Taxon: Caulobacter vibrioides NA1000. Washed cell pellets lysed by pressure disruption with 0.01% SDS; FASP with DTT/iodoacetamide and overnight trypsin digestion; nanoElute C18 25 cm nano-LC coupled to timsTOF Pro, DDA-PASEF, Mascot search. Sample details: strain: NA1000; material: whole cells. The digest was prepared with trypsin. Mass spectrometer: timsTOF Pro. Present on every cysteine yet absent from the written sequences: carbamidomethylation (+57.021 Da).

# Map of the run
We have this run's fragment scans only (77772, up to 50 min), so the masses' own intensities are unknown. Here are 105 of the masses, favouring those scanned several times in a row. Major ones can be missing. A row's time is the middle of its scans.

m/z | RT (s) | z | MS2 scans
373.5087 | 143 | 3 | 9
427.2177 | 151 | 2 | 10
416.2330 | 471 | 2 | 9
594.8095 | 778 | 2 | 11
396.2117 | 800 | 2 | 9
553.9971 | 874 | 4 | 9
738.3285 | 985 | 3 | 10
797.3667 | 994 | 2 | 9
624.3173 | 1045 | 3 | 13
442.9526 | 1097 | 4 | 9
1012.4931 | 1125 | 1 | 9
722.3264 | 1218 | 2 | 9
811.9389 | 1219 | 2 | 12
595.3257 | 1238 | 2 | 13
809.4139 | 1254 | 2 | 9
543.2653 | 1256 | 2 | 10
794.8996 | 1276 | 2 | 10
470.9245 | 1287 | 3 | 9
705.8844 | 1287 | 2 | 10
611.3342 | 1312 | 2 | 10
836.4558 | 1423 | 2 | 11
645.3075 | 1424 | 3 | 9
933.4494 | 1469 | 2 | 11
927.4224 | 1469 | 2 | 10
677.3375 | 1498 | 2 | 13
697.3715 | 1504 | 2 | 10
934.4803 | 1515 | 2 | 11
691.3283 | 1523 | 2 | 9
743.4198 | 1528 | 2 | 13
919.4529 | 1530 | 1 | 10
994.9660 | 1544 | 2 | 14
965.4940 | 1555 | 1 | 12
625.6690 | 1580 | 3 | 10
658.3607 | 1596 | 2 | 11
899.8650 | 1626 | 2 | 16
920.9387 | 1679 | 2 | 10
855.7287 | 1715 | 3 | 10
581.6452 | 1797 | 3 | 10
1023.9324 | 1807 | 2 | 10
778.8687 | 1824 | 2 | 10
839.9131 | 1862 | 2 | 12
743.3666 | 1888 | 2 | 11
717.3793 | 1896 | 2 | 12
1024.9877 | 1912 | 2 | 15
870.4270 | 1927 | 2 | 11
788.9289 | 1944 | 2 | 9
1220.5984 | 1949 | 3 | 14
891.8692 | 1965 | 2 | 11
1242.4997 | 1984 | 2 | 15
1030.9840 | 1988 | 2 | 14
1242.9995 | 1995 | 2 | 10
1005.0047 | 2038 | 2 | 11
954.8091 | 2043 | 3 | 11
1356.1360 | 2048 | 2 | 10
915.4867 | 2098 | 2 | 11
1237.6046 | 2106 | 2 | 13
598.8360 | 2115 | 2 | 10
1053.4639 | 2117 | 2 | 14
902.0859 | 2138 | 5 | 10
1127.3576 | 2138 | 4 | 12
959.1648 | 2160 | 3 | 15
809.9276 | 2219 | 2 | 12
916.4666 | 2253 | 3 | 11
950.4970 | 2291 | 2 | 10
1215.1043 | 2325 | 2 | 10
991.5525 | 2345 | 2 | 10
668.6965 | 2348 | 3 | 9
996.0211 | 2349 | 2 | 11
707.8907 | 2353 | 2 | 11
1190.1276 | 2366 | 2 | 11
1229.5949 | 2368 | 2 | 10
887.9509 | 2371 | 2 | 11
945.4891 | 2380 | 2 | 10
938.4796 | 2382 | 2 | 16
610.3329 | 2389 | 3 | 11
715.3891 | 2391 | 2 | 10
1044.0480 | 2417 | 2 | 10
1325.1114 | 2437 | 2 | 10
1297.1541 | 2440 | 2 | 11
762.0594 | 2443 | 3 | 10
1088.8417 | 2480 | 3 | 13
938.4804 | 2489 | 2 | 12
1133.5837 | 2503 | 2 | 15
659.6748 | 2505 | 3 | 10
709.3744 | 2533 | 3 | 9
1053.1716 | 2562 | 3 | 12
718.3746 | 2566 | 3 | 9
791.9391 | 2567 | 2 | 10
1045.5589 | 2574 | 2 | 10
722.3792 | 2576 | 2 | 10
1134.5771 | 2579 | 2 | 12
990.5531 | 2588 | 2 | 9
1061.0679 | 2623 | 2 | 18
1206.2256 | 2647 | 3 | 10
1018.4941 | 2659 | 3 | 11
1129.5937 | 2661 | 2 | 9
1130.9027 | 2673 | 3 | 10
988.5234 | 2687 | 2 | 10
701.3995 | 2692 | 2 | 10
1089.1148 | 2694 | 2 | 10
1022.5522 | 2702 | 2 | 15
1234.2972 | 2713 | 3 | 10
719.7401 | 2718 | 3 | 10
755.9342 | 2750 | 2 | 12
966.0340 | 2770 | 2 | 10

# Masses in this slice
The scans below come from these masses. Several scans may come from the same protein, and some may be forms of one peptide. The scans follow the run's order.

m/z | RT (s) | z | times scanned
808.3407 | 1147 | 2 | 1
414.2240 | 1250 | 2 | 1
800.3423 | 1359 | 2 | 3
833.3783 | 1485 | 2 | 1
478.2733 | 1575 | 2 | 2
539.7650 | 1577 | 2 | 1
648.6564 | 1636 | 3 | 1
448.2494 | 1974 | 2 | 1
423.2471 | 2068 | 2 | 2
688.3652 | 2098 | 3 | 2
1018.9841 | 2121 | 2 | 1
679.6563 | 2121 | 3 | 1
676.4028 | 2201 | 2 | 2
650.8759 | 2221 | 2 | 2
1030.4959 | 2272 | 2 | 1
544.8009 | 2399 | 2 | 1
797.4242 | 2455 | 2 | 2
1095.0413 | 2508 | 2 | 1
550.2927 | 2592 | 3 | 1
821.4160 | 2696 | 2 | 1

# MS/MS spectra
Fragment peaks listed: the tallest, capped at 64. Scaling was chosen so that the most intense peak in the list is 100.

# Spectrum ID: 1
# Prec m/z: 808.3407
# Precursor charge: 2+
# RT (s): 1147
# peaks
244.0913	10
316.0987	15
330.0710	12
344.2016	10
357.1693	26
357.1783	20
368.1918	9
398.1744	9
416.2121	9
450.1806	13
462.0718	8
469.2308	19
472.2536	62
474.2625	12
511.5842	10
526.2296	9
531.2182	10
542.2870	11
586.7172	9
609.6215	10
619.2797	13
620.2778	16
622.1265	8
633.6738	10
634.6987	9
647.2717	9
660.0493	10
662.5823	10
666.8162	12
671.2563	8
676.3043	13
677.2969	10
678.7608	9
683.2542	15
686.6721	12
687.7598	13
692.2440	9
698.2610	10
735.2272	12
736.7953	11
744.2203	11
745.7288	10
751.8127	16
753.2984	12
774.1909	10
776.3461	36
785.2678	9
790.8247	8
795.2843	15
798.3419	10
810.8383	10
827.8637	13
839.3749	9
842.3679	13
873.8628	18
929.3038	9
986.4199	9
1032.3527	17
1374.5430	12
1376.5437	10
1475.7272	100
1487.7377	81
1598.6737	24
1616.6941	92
What each peak is:
| m/z | ion |
|---|---|
| 472.25 | y4 |
| 776.35 | parent-CH4SO 2+ |
| 357.18 | b3 |
| 751.81 | y13 2+ |
| 619.28 | y5 |
| 687.76 | y12 2+ |
| 676.30 | y6 |
| 1374.54 | y12 |
| 678.76 | y12-H2O 2+ |
| 839.37 | y7 |
| 986.42 | y8 |
Match: IQDSGEM[Oxidation]YGM[Oxidation]PEAR
Match probability: 0.99

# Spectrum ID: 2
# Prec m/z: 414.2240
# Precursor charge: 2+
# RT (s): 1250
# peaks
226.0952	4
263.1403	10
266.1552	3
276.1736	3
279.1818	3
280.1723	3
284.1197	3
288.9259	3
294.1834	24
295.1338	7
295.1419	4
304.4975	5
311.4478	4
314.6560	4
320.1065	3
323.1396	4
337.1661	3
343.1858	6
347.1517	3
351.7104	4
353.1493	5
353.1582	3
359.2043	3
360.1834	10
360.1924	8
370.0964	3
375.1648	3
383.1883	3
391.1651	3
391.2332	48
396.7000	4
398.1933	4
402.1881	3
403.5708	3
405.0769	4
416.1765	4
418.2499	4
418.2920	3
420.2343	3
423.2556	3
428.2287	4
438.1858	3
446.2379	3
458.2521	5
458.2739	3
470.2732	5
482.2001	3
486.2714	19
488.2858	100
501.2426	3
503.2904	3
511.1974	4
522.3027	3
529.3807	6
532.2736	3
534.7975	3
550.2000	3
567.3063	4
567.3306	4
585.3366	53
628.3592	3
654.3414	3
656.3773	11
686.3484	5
What each peak is:
| m/z | ion |
|---|---|
| 488.29 | y4 |
| 585.34 | y5 |
| 391.23 | y3 |
| 294.18 | y2 |
| 656.38 | y6 |
| 470.27 | y4-H2O |
| 323.14 | b4-NH3 |
Match: GNAPPPFK
Match probability: 0.99

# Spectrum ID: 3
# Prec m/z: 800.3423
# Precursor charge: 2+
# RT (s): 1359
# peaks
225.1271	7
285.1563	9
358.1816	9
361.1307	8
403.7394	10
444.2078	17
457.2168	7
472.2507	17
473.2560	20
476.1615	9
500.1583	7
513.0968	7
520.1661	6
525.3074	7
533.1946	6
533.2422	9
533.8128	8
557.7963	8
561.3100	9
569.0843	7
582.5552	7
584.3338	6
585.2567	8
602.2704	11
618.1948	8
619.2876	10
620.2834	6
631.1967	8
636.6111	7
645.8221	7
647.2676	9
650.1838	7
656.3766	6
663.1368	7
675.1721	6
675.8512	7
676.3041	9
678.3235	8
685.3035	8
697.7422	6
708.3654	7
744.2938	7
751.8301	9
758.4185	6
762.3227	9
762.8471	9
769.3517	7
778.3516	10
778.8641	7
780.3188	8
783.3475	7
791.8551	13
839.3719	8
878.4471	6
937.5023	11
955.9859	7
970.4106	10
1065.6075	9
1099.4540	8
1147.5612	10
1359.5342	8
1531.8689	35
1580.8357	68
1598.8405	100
Compared with scan 1, this peptide measures about 16.00 Da lighter. Recurring here: scan 1's y4, y5, y6 and y7. Moved by the same mass: scan 1's y8 to 970.41.
What each peak is:
| m/z | ion |
|---|---|
| 444.21 | b4 |
| 472.25 | y4 |
| 619.29 | y5 |
| 970.41 | y8 |
| 676.30 | y6 |
| 1099.45 | y9 |
| 839.37 | y7 |
Match: IQDSGEMYGM[Oxidation]PEAR
Match probability: 0.90

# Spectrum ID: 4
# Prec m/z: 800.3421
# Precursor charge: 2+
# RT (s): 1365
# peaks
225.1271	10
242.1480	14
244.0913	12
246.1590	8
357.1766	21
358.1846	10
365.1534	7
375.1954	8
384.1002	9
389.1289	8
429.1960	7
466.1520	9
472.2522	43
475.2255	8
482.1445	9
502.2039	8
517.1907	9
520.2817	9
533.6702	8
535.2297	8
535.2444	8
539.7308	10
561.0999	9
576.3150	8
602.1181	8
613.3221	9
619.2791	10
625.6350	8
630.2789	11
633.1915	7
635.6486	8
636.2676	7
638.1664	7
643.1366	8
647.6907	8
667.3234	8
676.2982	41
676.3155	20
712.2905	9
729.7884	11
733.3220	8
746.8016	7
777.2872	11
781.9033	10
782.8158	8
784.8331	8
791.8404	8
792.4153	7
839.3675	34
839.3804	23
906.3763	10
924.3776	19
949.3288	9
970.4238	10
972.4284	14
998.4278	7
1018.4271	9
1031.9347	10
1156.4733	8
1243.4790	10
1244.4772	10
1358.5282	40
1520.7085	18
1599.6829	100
Same precursor as scan 3 and at about the same time. Shared peaks include that scan's y4, y5, y6, y7 and y8.
What each peak is:
| m/z | ion |
|---|---|
| 1599.68 | parent |
| 472.25 | y4 |
| 1358.53 | y12 |
| 839.37 | y7 |
| 357.18 | b3 |
| 676.32 | y6 |
| 924.38 | b8 |
| 242.15 | b2 |
| 630.28 | b6 |
| 225.13 | b2-NH3 |
| 619.28 | y5 |
| 906.38 | b8-H2O |
| 970.42 | y8 |
| 246.16 | y2 |
| 375.20 | y3 |
| 1156.47 | y10 |
| 389.13 | int DSGE |
| 791.84 | parent-NH3 2+ |
Match: IQDSGEMYGM[Oxidation]PEAR
Match probability: 0.99

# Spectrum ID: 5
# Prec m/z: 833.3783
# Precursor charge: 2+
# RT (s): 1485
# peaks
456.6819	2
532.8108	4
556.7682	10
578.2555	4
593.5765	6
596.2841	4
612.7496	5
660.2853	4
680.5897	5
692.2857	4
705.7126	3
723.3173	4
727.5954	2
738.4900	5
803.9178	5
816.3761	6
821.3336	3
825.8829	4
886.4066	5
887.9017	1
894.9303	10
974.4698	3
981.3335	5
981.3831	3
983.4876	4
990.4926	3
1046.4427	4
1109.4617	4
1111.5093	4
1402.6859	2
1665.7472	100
What each peak is:
| m/z | ion |
|---|---|
| 1665.75 | parent |
| 612.75 | y9 2+ |
| 660.29 | y10-H2O 2+ |
| 1109.46 | y8 |
| 692.29 | y5 |
| 578.26 | y4 |
| 974.47 | b9 |
| 981.38 | y7 |
| 821.33 | y6 |
Match: AVASLDKCENGWCR
Match probability: 0.90

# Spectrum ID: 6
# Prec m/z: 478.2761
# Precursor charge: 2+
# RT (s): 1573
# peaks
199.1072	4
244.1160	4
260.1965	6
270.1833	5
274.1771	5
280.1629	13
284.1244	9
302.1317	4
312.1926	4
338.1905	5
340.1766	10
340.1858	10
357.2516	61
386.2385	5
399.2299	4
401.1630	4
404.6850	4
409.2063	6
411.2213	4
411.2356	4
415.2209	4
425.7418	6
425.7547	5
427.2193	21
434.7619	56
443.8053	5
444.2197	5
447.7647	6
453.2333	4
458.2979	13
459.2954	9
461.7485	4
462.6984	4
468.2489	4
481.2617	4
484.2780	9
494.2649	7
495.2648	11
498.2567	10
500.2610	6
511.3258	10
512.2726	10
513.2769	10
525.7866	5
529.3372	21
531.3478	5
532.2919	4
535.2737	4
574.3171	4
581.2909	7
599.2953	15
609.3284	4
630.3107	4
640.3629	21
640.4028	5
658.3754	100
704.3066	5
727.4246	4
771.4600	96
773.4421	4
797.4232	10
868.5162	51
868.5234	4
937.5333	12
What each peak is:
| m/z | ion |
|---|---|
| 658.38 | y6 |
| 771.46 | y7 |
| 357.25 | y3 |
| 434.76 | y8 2+ |
| 868.52 | y8 |
| 640.36 | y6-H2O |
| 529.34 | y5 |
| 427.22 | b4 |
| 599.30 | b6 |
| 458.30 | y4 |
| 280.16 | b3-H2O |
| 340.19 | int PIE |
| 511.33 | y5-H2O |
| 512.27 | int PIEAT |
| 498.26 | b5 |
| 581.29 | b6-H2O |
| 260.20 | y2 |
| 409.21 | b4-H2O |
| 270.18 | a3 |
| 425.75 | y8-H2O 2+ |
| 386.24 | y7 2+ |
| 411.22 | int PIEA |
| 312.19 | int TPL |
| 609.33 | int PIEATP |
| 415.22 | int IEAT |
| 199.11 | int TP |
Match: SPIEATPLK
Match probability: 0.99

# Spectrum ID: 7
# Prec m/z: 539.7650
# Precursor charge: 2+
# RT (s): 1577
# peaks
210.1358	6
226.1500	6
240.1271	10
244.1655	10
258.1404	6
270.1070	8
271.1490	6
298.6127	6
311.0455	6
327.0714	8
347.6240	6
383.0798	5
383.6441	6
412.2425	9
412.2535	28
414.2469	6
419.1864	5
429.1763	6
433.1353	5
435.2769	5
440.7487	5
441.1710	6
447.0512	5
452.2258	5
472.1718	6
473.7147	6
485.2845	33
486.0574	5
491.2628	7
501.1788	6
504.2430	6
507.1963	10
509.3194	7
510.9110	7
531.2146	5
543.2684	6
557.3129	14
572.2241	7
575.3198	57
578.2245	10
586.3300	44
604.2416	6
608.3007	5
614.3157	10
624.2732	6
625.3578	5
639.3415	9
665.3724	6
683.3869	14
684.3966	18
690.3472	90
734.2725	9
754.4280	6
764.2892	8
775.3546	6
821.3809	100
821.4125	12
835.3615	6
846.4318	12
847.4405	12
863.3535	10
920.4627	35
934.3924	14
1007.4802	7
What each peak is:
| m/z | ion |
|---|---|
| 821.38 | y7 |
| 690.35 | y6 |
| 575.32 | y5 |
| 920.46 | y8 |
| 412.25 | y4 |
| 244.17 | y2 |
| 1007.48 | y9 |
| 258.14 | b3 |
| 504.24 | y9 2+ |
| 835.36 | b8 |
| 452.23 | y8-NH3 2+ |
Match: ASVMDYPAPK
Match probability: 0.99

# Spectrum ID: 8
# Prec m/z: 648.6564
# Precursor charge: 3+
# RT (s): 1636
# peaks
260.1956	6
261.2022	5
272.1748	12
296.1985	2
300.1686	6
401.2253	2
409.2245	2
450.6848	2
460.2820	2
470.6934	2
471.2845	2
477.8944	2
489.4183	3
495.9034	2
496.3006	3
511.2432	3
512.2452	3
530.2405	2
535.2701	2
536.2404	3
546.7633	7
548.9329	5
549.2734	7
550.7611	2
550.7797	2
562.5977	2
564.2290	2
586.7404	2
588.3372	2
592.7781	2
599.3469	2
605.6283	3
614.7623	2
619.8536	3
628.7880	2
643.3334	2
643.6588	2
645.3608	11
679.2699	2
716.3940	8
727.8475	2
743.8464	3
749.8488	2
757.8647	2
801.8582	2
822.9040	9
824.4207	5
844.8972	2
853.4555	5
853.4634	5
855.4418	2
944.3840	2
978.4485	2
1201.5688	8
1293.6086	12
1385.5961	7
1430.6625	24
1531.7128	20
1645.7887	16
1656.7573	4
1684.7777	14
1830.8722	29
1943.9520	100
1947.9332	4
What each peak is:
| m/z | ion |
|---|---|
| 1943.95 | parent |
| 1830.87 | y17 |
| 1430.66 | y14 |
| 1531.71 | y15 |
| 1684.78 | b16 |
| 1293.61 | y13 |
| 272.17 | a2 |
| 645.36 | y7 |
| 822.90 | y16 2+ |
| 716.39 | y8 |
| 260.20 | y2 |
| 300.17 | b2 |
| 853.46 | y9 |
| 548.93 | y16 3+ |
| 496.30 | b4-H2O |
| 511.24 | y15 3+ |
| 460.28 | y4 |
| 588.34 | y6 |
Match: IWITHGHMDHAGGAAELK
Match probability: 0.99

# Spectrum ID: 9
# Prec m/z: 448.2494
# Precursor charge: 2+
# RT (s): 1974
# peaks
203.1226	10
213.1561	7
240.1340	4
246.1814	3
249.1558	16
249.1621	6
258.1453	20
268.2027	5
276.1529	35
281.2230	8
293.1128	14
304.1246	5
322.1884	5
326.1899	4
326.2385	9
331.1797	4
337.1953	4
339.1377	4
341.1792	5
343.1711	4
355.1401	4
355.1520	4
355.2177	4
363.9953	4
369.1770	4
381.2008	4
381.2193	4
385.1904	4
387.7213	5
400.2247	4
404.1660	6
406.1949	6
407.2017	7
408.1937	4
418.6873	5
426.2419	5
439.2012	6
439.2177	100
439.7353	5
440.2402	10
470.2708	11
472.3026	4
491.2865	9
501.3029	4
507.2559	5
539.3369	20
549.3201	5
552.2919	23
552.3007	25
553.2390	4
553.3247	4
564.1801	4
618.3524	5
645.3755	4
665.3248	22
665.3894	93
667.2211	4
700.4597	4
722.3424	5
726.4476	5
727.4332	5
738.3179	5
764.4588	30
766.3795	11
What each peak is:
| m/z | ion |
|---|---|
| 439.22 | y3 |
| 665.39 | y5 |
| 276.15 | y2 |
| 764.46 | y6 |
| 552.30 | y4 |
| 258.15 | y2-H2O |
| 293.11 | int YE |
| 203.12 | a2 |
| 406.19 | int LYE |
| 439.74 | parent-NH3 2+ |
| 326.19 | b3-H2O |
Match: MVLLYEK
Match probability: 0.99

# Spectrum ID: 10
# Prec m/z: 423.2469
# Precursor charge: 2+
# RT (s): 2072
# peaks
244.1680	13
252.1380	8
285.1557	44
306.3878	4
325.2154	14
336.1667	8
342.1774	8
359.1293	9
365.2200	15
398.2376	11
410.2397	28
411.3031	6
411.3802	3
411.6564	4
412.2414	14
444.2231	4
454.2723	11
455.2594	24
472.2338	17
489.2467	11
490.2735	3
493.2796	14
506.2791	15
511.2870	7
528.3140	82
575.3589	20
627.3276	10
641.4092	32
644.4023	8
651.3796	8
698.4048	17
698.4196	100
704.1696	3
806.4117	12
What each peak is:
| m/z | ion |
|---|---|
| 698.42 | y7 |
| 528.31 | y5 |
| 285.16 | int LGN |
| 641.41 | y6 |
| 244.17 | y2 |
| 398.24 | int LGNL |
| 489.25 | b5 |
| 454.27 | y4-NH3 |
| 342.18 | int GLGN |
| 511.29 | y5-NH3 |
Match: FGLGNLPK
Match probability: 0.99

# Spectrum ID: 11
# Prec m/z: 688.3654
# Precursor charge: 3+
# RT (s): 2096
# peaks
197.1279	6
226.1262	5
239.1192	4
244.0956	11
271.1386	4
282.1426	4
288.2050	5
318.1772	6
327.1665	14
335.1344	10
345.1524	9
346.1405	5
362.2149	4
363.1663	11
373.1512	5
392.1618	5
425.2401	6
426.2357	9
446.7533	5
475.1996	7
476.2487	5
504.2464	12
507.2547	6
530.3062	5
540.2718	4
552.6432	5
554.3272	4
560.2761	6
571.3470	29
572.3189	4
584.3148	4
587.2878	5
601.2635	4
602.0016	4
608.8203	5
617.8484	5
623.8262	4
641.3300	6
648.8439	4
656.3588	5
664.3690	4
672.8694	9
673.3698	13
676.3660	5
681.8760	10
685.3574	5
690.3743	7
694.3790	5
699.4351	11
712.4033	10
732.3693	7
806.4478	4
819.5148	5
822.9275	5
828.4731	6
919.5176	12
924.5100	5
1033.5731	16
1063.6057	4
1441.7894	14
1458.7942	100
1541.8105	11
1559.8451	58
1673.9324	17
What each peak is:
| m/z | ion |
|---|---|
| 1458.79 | y13 |
| 1559.85 | y14 |
| 571.35 | y5 |
| 1033.57 | y9 |
| 1441.79 | y13-NH3 |
| 327.17 | int TPQ |
| 673.37 | y12-NH3 2+ M+1 |
| 504.25 | b5 |
| 919.52 | y8 |
| 244.10 | b3 |
| 1541.81 | y14-H2O |
| 699.44 | y6 |
| 335.13 | int NGY |
| 426.24 | int PQTV |
| 672.87 | y12-NH3 2+ |
| 425.24 | int PEVV |
| 476.25 | a5 |
| 587.29 | b6-H2O |
| 373.15 | b4-H2O |
| 271.14 | int VNG |
| 554.33 | y5-NH3 |
Match: GDAFITPQTVNGYKPEVVK
Match probability: 0.90

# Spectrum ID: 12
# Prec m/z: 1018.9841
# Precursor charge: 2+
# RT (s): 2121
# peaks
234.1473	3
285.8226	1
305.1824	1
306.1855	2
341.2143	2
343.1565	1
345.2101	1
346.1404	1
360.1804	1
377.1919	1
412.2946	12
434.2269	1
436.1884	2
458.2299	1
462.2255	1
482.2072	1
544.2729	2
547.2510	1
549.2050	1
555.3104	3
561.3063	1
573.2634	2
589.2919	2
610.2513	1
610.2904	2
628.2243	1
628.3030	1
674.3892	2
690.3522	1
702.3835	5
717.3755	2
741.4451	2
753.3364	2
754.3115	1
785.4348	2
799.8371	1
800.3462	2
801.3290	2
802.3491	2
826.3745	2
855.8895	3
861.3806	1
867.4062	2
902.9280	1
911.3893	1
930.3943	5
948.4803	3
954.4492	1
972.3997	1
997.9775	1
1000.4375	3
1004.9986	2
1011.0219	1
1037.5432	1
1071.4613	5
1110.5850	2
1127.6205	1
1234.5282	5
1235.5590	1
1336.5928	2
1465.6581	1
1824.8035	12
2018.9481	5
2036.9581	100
What each peak is:
| m/z | ion |
|---|---|
| 2036.96 | parent |
| 1824.80 | y18 |
| 1234.53 | y12 |
| 1071.46 | y11 |
| 702.38 | b7 |
| 1000.44 | y10 |
| 948.48 | b9-H2O |
| 555.31 | b6 |
| 234.15 | y2 |
| 855.89 | y16 2+ |
| 785.43 | b8-H2O |
| 800.35 | y8 |
| 674.39 | a7 |
| 610.29 | y6-H2O |
| 628.30 | y6 |
| 1037.54 | b10 |
| 434.23 | y4 |
| 305.18 | y3 |
| 911.39 | y9-H2O |
Match: LVGGIDFTYAAEGDGHEASK
Match probability: 0.99

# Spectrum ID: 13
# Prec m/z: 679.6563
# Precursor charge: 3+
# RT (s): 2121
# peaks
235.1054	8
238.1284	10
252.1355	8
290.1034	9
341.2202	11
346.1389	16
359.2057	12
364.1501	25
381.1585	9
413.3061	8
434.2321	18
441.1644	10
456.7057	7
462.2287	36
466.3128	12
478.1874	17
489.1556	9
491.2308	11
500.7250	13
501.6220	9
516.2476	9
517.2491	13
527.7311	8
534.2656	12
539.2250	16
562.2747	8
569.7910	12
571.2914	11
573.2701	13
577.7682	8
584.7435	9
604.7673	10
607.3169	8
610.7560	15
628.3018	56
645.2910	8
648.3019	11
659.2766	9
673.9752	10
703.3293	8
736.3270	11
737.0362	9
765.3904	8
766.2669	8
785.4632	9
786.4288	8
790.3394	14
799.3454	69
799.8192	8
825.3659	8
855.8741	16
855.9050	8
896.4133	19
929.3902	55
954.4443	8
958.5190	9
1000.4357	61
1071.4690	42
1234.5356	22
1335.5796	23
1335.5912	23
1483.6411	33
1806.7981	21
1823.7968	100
The same neutral mass as scan 12, at another charge and at about the same time. Recurring here: that scan's y4, y6, y10, y11, y12 and y16 2+.
What each peak is:
| m/z | ion |
|---|---|
| 799.35 | y15 2+ |
| 1000.44 | y10 |
| 628.30 | y6 |
| 929.39 | y9 |
| 1071.47 | y11 |
| 364.15 | int DFT |
| 1335.58 | y13 |
| 1234.54 | y12 |
| 1806.80 | y18-H2O |
| 434.23 | y4 |
| 855.87 | y16 2+ |
| 346.14 | int DFT-H2O |
| 790.34 | y15-H2O 2+ |
| 500.73 | y10 2+ |
| 571.29 | y5 |
| 673.98 | parent-NH3 3+ |
| 659.28 | y13-H2O 2+ |
| 527.73 | y11-NH3 2+ |
Match: LVGGIDFTYAAEGDGHEASK
Match probability: 0.99

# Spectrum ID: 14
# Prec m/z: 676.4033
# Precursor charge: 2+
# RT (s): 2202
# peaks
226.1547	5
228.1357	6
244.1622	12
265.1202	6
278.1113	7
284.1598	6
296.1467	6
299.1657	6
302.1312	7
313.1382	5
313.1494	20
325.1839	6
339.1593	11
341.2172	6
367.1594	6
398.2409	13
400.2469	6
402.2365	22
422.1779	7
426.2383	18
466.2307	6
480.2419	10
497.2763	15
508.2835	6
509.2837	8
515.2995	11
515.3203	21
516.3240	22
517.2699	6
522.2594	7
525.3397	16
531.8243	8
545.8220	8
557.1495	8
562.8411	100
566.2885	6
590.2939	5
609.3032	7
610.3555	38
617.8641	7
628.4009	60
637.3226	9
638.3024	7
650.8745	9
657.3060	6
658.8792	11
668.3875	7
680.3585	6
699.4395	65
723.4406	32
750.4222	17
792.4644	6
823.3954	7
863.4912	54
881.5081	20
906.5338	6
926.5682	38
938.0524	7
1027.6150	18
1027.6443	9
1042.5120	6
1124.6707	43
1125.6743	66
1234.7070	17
What each peak is:
| m/z | ion |
|---|---|
| 562.84 | y11 2+ |
| 699.44 | y7 |
| 628.40 | y6 |
| 1124.67 | y11 |
| 926.57 | y9 |
| 610.36 | int PTNLAL |
| 402.24 | y4 |
| 515.32 | y5 |
| 313.15 | int PTN |
| 1027.62 | y10 |
| 426.24 | b4 |
| 1234.71 | y12-H2O |
| 497.28 | int PTNLA |
| 398.24 | a4 |
| 244.16 | y2 |
| 617.86 | y12-H2O 2+ |
| 522.26 | b5-H2O |
| 228.14 | b2 |
| 325.18 | b3 |
| 341.22 | y7-H2O 2+ |
| 226.15 | y2-H2O |
Match: VQPTNLALLSAPK
Match probability: 0.99

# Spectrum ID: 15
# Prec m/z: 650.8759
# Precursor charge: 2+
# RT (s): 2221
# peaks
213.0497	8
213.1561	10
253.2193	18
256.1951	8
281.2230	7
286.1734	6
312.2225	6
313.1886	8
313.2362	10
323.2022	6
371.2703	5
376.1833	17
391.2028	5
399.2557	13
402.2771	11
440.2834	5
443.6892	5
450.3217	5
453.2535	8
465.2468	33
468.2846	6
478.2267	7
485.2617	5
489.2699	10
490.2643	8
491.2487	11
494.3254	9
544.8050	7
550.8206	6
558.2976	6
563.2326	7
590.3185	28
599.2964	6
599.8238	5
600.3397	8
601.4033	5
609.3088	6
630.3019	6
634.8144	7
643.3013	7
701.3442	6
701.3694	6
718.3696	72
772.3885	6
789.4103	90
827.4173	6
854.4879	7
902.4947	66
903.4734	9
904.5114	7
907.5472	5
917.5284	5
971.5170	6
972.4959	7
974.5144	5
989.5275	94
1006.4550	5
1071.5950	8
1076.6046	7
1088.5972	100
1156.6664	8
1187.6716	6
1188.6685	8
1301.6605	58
What each peak is:
| m/z | ion |
|---|---|
| 1088.60 | y10 |
| 989.53 | y9 |
| 789.41 | y7 |
| 718.37 | y6 |
| 902.49 | y8 |
| 590.32 | y5 |
| 376.18 | y3 |
| 399.26 | b4 |
| 213.16 | b2 |
| 489.27 | y4 |
| 494.33 | b5-H2O |
| 313.19 | int LAQ |
| 1188.67 | y11 M+1 |
| 544.81 | y10 2+ |
| 972.50 | y9-NH3 |
| 772.39 | y7-NH3 |
| 1187.67 | y11 |
| 971.52 | y9-H2O |
| 312.22 | b3 |
| 701.34 | y6-NH3 |
| 907.55 | b9-H2O |
Match: LVVSLAQTLNDK
Match probability: 0.99

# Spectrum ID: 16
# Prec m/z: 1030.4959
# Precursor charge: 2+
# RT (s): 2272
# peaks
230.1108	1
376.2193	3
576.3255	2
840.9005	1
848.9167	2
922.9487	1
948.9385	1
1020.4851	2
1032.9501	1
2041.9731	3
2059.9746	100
What each peak is:
| m/z | ion |
|---|---|
| 2059.97 | parent |
| 376.22 | y3 |
| 576.33 | y5 |
| 848.92 | y15 2+ |
| 948.94 | b17-NH3 2+ |
Match: TDFPMGNHQDLIDSITQK
Match probability: 0.60

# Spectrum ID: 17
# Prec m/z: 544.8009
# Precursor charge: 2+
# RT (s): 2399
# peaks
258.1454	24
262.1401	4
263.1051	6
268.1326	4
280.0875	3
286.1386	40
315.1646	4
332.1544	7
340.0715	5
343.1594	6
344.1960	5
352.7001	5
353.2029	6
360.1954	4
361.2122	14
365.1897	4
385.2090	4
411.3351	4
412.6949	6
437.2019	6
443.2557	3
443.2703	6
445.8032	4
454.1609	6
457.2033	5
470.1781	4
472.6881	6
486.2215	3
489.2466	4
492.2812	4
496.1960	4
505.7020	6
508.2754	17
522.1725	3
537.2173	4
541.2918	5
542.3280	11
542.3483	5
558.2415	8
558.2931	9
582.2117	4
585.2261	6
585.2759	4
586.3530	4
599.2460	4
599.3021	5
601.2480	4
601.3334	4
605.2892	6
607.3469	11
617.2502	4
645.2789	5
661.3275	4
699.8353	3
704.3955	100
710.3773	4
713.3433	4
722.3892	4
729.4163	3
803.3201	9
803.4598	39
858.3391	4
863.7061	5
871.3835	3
What each peak is:
| m/z | ion |
|---|---|
| 704.40 | y6 |
| 286.14 | b3 |
| 803.46 | y7 |
| 258.15 | a3 |
| 508.28 | y4 |
| 361.21 | y3 |
| 607.35 | y5 |
| 558.29 | int PVFVD |
| 352.70 | y6 2+ |
| 344.20 | y6-NH3 2+ |
| 262.14 | y2 |
| 710.38 | b7-H2O |
| 268.13 | b3-H2O |
| 385.21 | b4 |
Match: DGLVPVFVDK
Match probability: 0.99

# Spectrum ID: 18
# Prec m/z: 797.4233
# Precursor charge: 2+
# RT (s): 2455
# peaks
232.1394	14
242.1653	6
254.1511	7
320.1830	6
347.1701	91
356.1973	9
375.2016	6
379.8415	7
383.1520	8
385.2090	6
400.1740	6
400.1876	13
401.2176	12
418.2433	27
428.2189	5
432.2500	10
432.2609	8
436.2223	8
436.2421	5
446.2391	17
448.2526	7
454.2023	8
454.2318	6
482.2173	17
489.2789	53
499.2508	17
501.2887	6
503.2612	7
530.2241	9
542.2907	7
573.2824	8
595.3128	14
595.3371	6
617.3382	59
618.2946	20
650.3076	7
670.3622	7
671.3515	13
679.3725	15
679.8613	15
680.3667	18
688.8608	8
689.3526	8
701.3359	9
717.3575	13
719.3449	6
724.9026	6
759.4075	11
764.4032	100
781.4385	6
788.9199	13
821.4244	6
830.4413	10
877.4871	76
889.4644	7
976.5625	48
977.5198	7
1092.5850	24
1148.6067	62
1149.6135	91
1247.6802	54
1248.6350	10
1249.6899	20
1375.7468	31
What each peak is:
| m/z | ion |
|---|---|
| 764.40 | y7 |
| 347.17 | b3 |
| 877.49 | y8 |
| 1148.61 | y11 |
| 617.34 | y6 |
| 1247.68 | y12 |
| 489.28 | y5 |
| 976.56 | y9 |
| 1375.75 | y13 |
| 418.24 | a4 |
| 618.29 | b6 |
| 680.37 | y13-NH3 2+ M+1 |
| 446.24 | b4 |
| 679.37 | y13-H2O 2+ |
| 679.86 | y13-NH3 2+ |
| 232.14 | y2 |
| 788.92 | parent-NH3 2+ |
| 717.36 | b7 |
| 830.44 | b8 |
| 432.26 | y4 |
| 977.52 | b9 |
| 503.26 | b5 |
| 385.21 | int GDVL |
Match: FAQVGDVLFQGSIGR
Match probability: 0.99

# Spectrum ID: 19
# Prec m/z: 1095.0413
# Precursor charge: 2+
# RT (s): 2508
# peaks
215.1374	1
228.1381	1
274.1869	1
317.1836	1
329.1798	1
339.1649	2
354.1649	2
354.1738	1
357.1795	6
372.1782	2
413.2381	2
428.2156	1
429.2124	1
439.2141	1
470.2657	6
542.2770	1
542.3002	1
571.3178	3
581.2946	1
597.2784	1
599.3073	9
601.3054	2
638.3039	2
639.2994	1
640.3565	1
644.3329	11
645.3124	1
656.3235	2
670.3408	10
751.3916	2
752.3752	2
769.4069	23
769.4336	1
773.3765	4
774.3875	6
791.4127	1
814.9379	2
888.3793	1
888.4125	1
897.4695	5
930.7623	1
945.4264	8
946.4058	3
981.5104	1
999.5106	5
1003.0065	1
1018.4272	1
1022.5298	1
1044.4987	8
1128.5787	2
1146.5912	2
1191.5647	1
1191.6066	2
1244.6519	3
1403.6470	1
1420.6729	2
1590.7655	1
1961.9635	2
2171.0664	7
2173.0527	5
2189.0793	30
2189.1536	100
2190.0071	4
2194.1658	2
What each peak is:
| m/z | ion |
|---|---|
| 2189.08 | parent |
| 769.41 | b7 |
| 644.33 | y6 |
| 670.34 | b6 |
| 599.31 | b5 |
| 1044.50 | y10 |
| 945.43 | y9 |
| 470.27 | b4 |
| 357.18 | b3 |
| 897.47 | b8 |
| 773.38 | y7 |
| 1244.65 | b11 |
| 752.38 | b7-NH3 |
| 1128.58 | b10-NH3 |
| 638.30 | y12-NH3 2+ |
| 1961.96 | y18 |
| 1420.67 | y13 |
| 354.16 | int ELE-H2O |
| 372.18 | int ELE |
| 413.24 | int LEAV |
| 751.39 | b7-H2O |
| 339.16 | b3-H2O |
| 274.19 | y2 |
| 1590.77 | y15 |
| 888.41 | y8 |
| 428.22 | int EAVQ |
| 1403.65 | y13-NH3 |
| 228.14 | b2 |
| 1191.56 | y11 |
| 581.29 | b5-H2O |
| 329.18 | a3 |
Match: NIELEAVQTFVGDEPGSEVR
Match probability: 0.99

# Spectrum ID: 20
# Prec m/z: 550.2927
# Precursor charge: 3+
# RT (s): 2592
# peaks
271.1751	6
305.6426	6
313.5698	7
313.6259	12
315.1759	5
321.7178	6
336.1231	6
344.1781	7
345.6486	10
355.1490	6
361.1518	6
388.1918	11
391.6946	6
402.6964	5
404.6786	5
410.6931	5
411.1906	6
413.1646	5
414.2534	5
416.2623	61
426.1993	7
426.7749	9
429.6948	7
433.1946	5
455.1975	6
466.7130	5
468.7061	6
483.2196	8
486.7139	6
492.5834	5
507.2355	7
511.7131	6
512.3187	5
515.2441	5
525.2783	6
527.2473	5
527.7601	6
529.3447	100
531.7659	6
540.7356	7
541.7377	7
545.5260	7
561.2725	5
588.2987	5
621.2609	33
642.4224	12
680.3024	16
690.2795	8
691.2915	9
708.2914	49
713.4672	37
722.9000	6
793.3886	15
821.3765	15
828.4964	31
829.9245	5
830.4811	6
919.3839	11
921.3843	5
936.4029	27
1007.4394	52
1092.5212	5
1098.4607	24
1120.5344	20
What each peak is:
| m/z | ion |
|---|---|
| 529.34 | y5 |
| 416.26 | y4 |
| 1007.44 | b9 |
| 708.29 | b6 |
| 713.47 | y7 |
| 621.26 | b5 |
| 828.50 | y8 |
| 936.40 | b8 |
| 1120.53 | b10 |
| 680.30 | a6 |
| 821.38 | b7 |
| 642.42 | y6 |
| 919.38 | b8-NH3 |
| 345.65 | b6-H2O 2+ |
| 690.28 | b6-H2O |
| 271.18 | y2-NH3 |
| 411.19 | b7 2+ |
| 321.72 | y6 2+ |
| 468.71 | b8 2+ |
| 512.32 | y5-NH3 |
| 315.18 | a3 |
Match: REGYDSIDALIGALR
Match probability: 0.99

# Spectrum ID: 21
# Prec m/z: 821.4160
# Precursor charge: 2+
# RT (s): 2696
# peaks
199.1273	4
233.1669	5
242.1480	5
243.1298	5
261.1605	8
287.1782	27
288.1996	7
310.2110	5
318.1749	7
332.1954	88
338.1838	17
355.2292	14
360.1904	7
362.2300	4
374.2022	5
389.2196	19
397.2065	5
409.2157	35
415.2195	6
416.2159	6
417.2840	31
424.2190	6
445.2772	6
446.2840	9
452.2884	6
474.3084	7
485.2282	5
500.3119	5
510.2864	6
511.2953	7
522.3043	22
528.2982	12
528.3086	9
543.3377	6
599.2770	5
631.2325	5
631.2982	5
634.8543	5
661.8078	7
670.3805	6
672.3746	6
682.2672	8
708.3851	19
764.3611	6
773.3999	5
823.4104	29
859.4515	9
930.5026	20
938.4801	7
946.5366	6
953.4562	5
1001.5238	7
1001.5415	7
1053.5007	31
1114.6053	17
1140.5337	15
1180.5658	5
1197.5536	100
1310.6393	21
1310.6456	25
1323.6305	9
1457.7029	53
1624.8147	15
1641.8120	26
What each peak is:
| m/z | ion |
|---|---|
| 1197.55 | y10 |
| 332.20 | b3 |
| 1457.70 | y12 |
| 409.22 | y3 |
| 1053.50 | y8 |
| 417.28 | a4 |
| 823.41 | y6 |
| 522.30 | y4 |
| 1310.64 | y11 |
| 708.39 | y5 |
| 389.22 | int AFLG |
| 338.18 | y2 |
| 1140.53 | y9 |
| 261.16 | int FL |
| 672.37 | b7-H2O |
| 445.28 | b4 |
| 599.28 | y10 2+ |
| 233.17 | int FL-CO |
Match: IAFLGSTEDWLAYR
Match probability: 0.99
Another precursor seems to contribute: IAETIIAAANEVIEGK (2+), giving b4 415.22, y8 859.45, y10 1001.52, y11 1114.61

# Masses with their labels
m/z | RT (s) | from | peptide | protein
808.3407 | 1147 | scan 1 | IQDSGEM[Oxidation]YGM[Oxidation]PEAR | Zn-dependent hydrolase, glyoxalase II family (A0A0H3C7G9)
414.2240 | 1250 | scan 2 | GNAPPPFK | GT1-family glycosyltransferase (A0A0H3C3T2)
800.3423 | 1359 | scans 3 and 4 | IQDSGEMYGM[Oxidation]PEAR | Zn-dependent hydrolase, glyoxalase II family (A0A0H3C7G9)
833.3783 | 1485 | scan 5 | AVASLDKCENGWCR | dipI
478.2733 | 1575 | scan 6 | SPIEATPLK | tRNA/rRNA methyltransferase (A0A0H3C8K3)
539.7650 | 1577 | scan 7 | ASVMDYPAPK | Zinc-dependent metalloprotease, MMP subfamily 2 (A0A0H3CF07)
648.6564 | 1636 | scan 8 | IWITHGHMDHAGGAAELK | Zn-dependent hydrolase, glyoxalase II family (A0A0H3C7G9)
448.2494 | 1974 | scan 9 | MVLLYEK | GT1-family glycosyltransferase (A0A0H3C3T2)
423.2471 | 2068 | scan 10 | FGLGNLPK | Zinc-dependent metalloprotease, MMP subfamily 2 (A0A0H3CF07)
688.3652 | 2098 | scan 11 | GDAFITPQTVNGYKPEVVK | TonB-dependent receptor (A0A0H3C5N1)
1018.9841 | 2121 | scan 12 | LVGGIDFTYAAEGDGHEASK | Zinc-dependent metalloprotease, MMP subfamily 2 (A0A0H3CF07)
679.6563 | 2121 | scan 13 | LVGGIDFTYAAEGDGHEASK | Zinc-dependent metalloprotease, MMP subfamily 2 (A0A0H3CF07)
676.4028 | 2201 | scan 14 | VQPTNLALLSAPK | dipI
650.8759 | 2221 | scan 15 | LVVSLAQTLNDK | Zinc-dependent metalloprotease, MMP subfamily 2 (A0A0H3CF07)
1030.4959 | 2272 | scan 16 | TDFPMGNHQDLIDSITQK (uncertain) | Zn-dependent hydrolase, glyoxalase II family (A0A0H3C7G9), if the peptide is right
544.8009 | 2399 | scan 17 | DGLVPVFVDK | Zinc-dependent metalloprotease, MMP subfamily 2 (A0A0H3CF07)
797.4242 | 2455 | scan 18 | FAQVGDVLFQGSIGR | Zn-dependent hydrolase, glyoxalase II family (A0A0H3C7G9)
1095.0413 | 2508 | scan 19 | NIELEAVQTFVGDEPGSEVR | Zinc-dependent metalloprotease, MMP subfamily 2 (A0A0H3CF07)
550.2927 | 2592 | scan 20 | REGYDSIDALIGALR | protein-glutamate O-methyltransferase (A0A0H3CBZ1)
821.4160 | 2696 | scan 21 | IAFLGSTEDWLAYR | ABC-type polysaccharide/polyol phosphate transport system, ATPase component (A0A0H3C5B4)

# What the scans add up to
- Scans 1, 3, 4, 8 and 18: 3 peptides of Zn-dependent hydrolase, glyoxalase II family (CCNA_01241, A0A0H3C7G9). These scans cover residues 58-75, 96-109 and 152-166 of its 238 residues. Scan 16 may belong here too.
- Scans 2 and 9: 2 peptides of GT1-family glycosyltransferase (CCNA_00469, A0A0H3C3T2). These scans cover residues 219-226 and 289-295 of its 407 residues.
- Scans 5 and 14: 2 peptides of Cell division protein DipI (dipI, A0A0H3CDB6). These scans cover residues 116-128 and 141-154 of its 181 residues.
- Scans 7, 10, 12, 13, 15, 17 and 19: 6 peptides of Zinc-dependent metalloprotease, MMP subfamily 2 (CCNA_03467, A0A0H3CF07). These scans cover residues 47-56, 206-225, 453-462, 562-569, 597-616 and 743-754 of its 834 residues.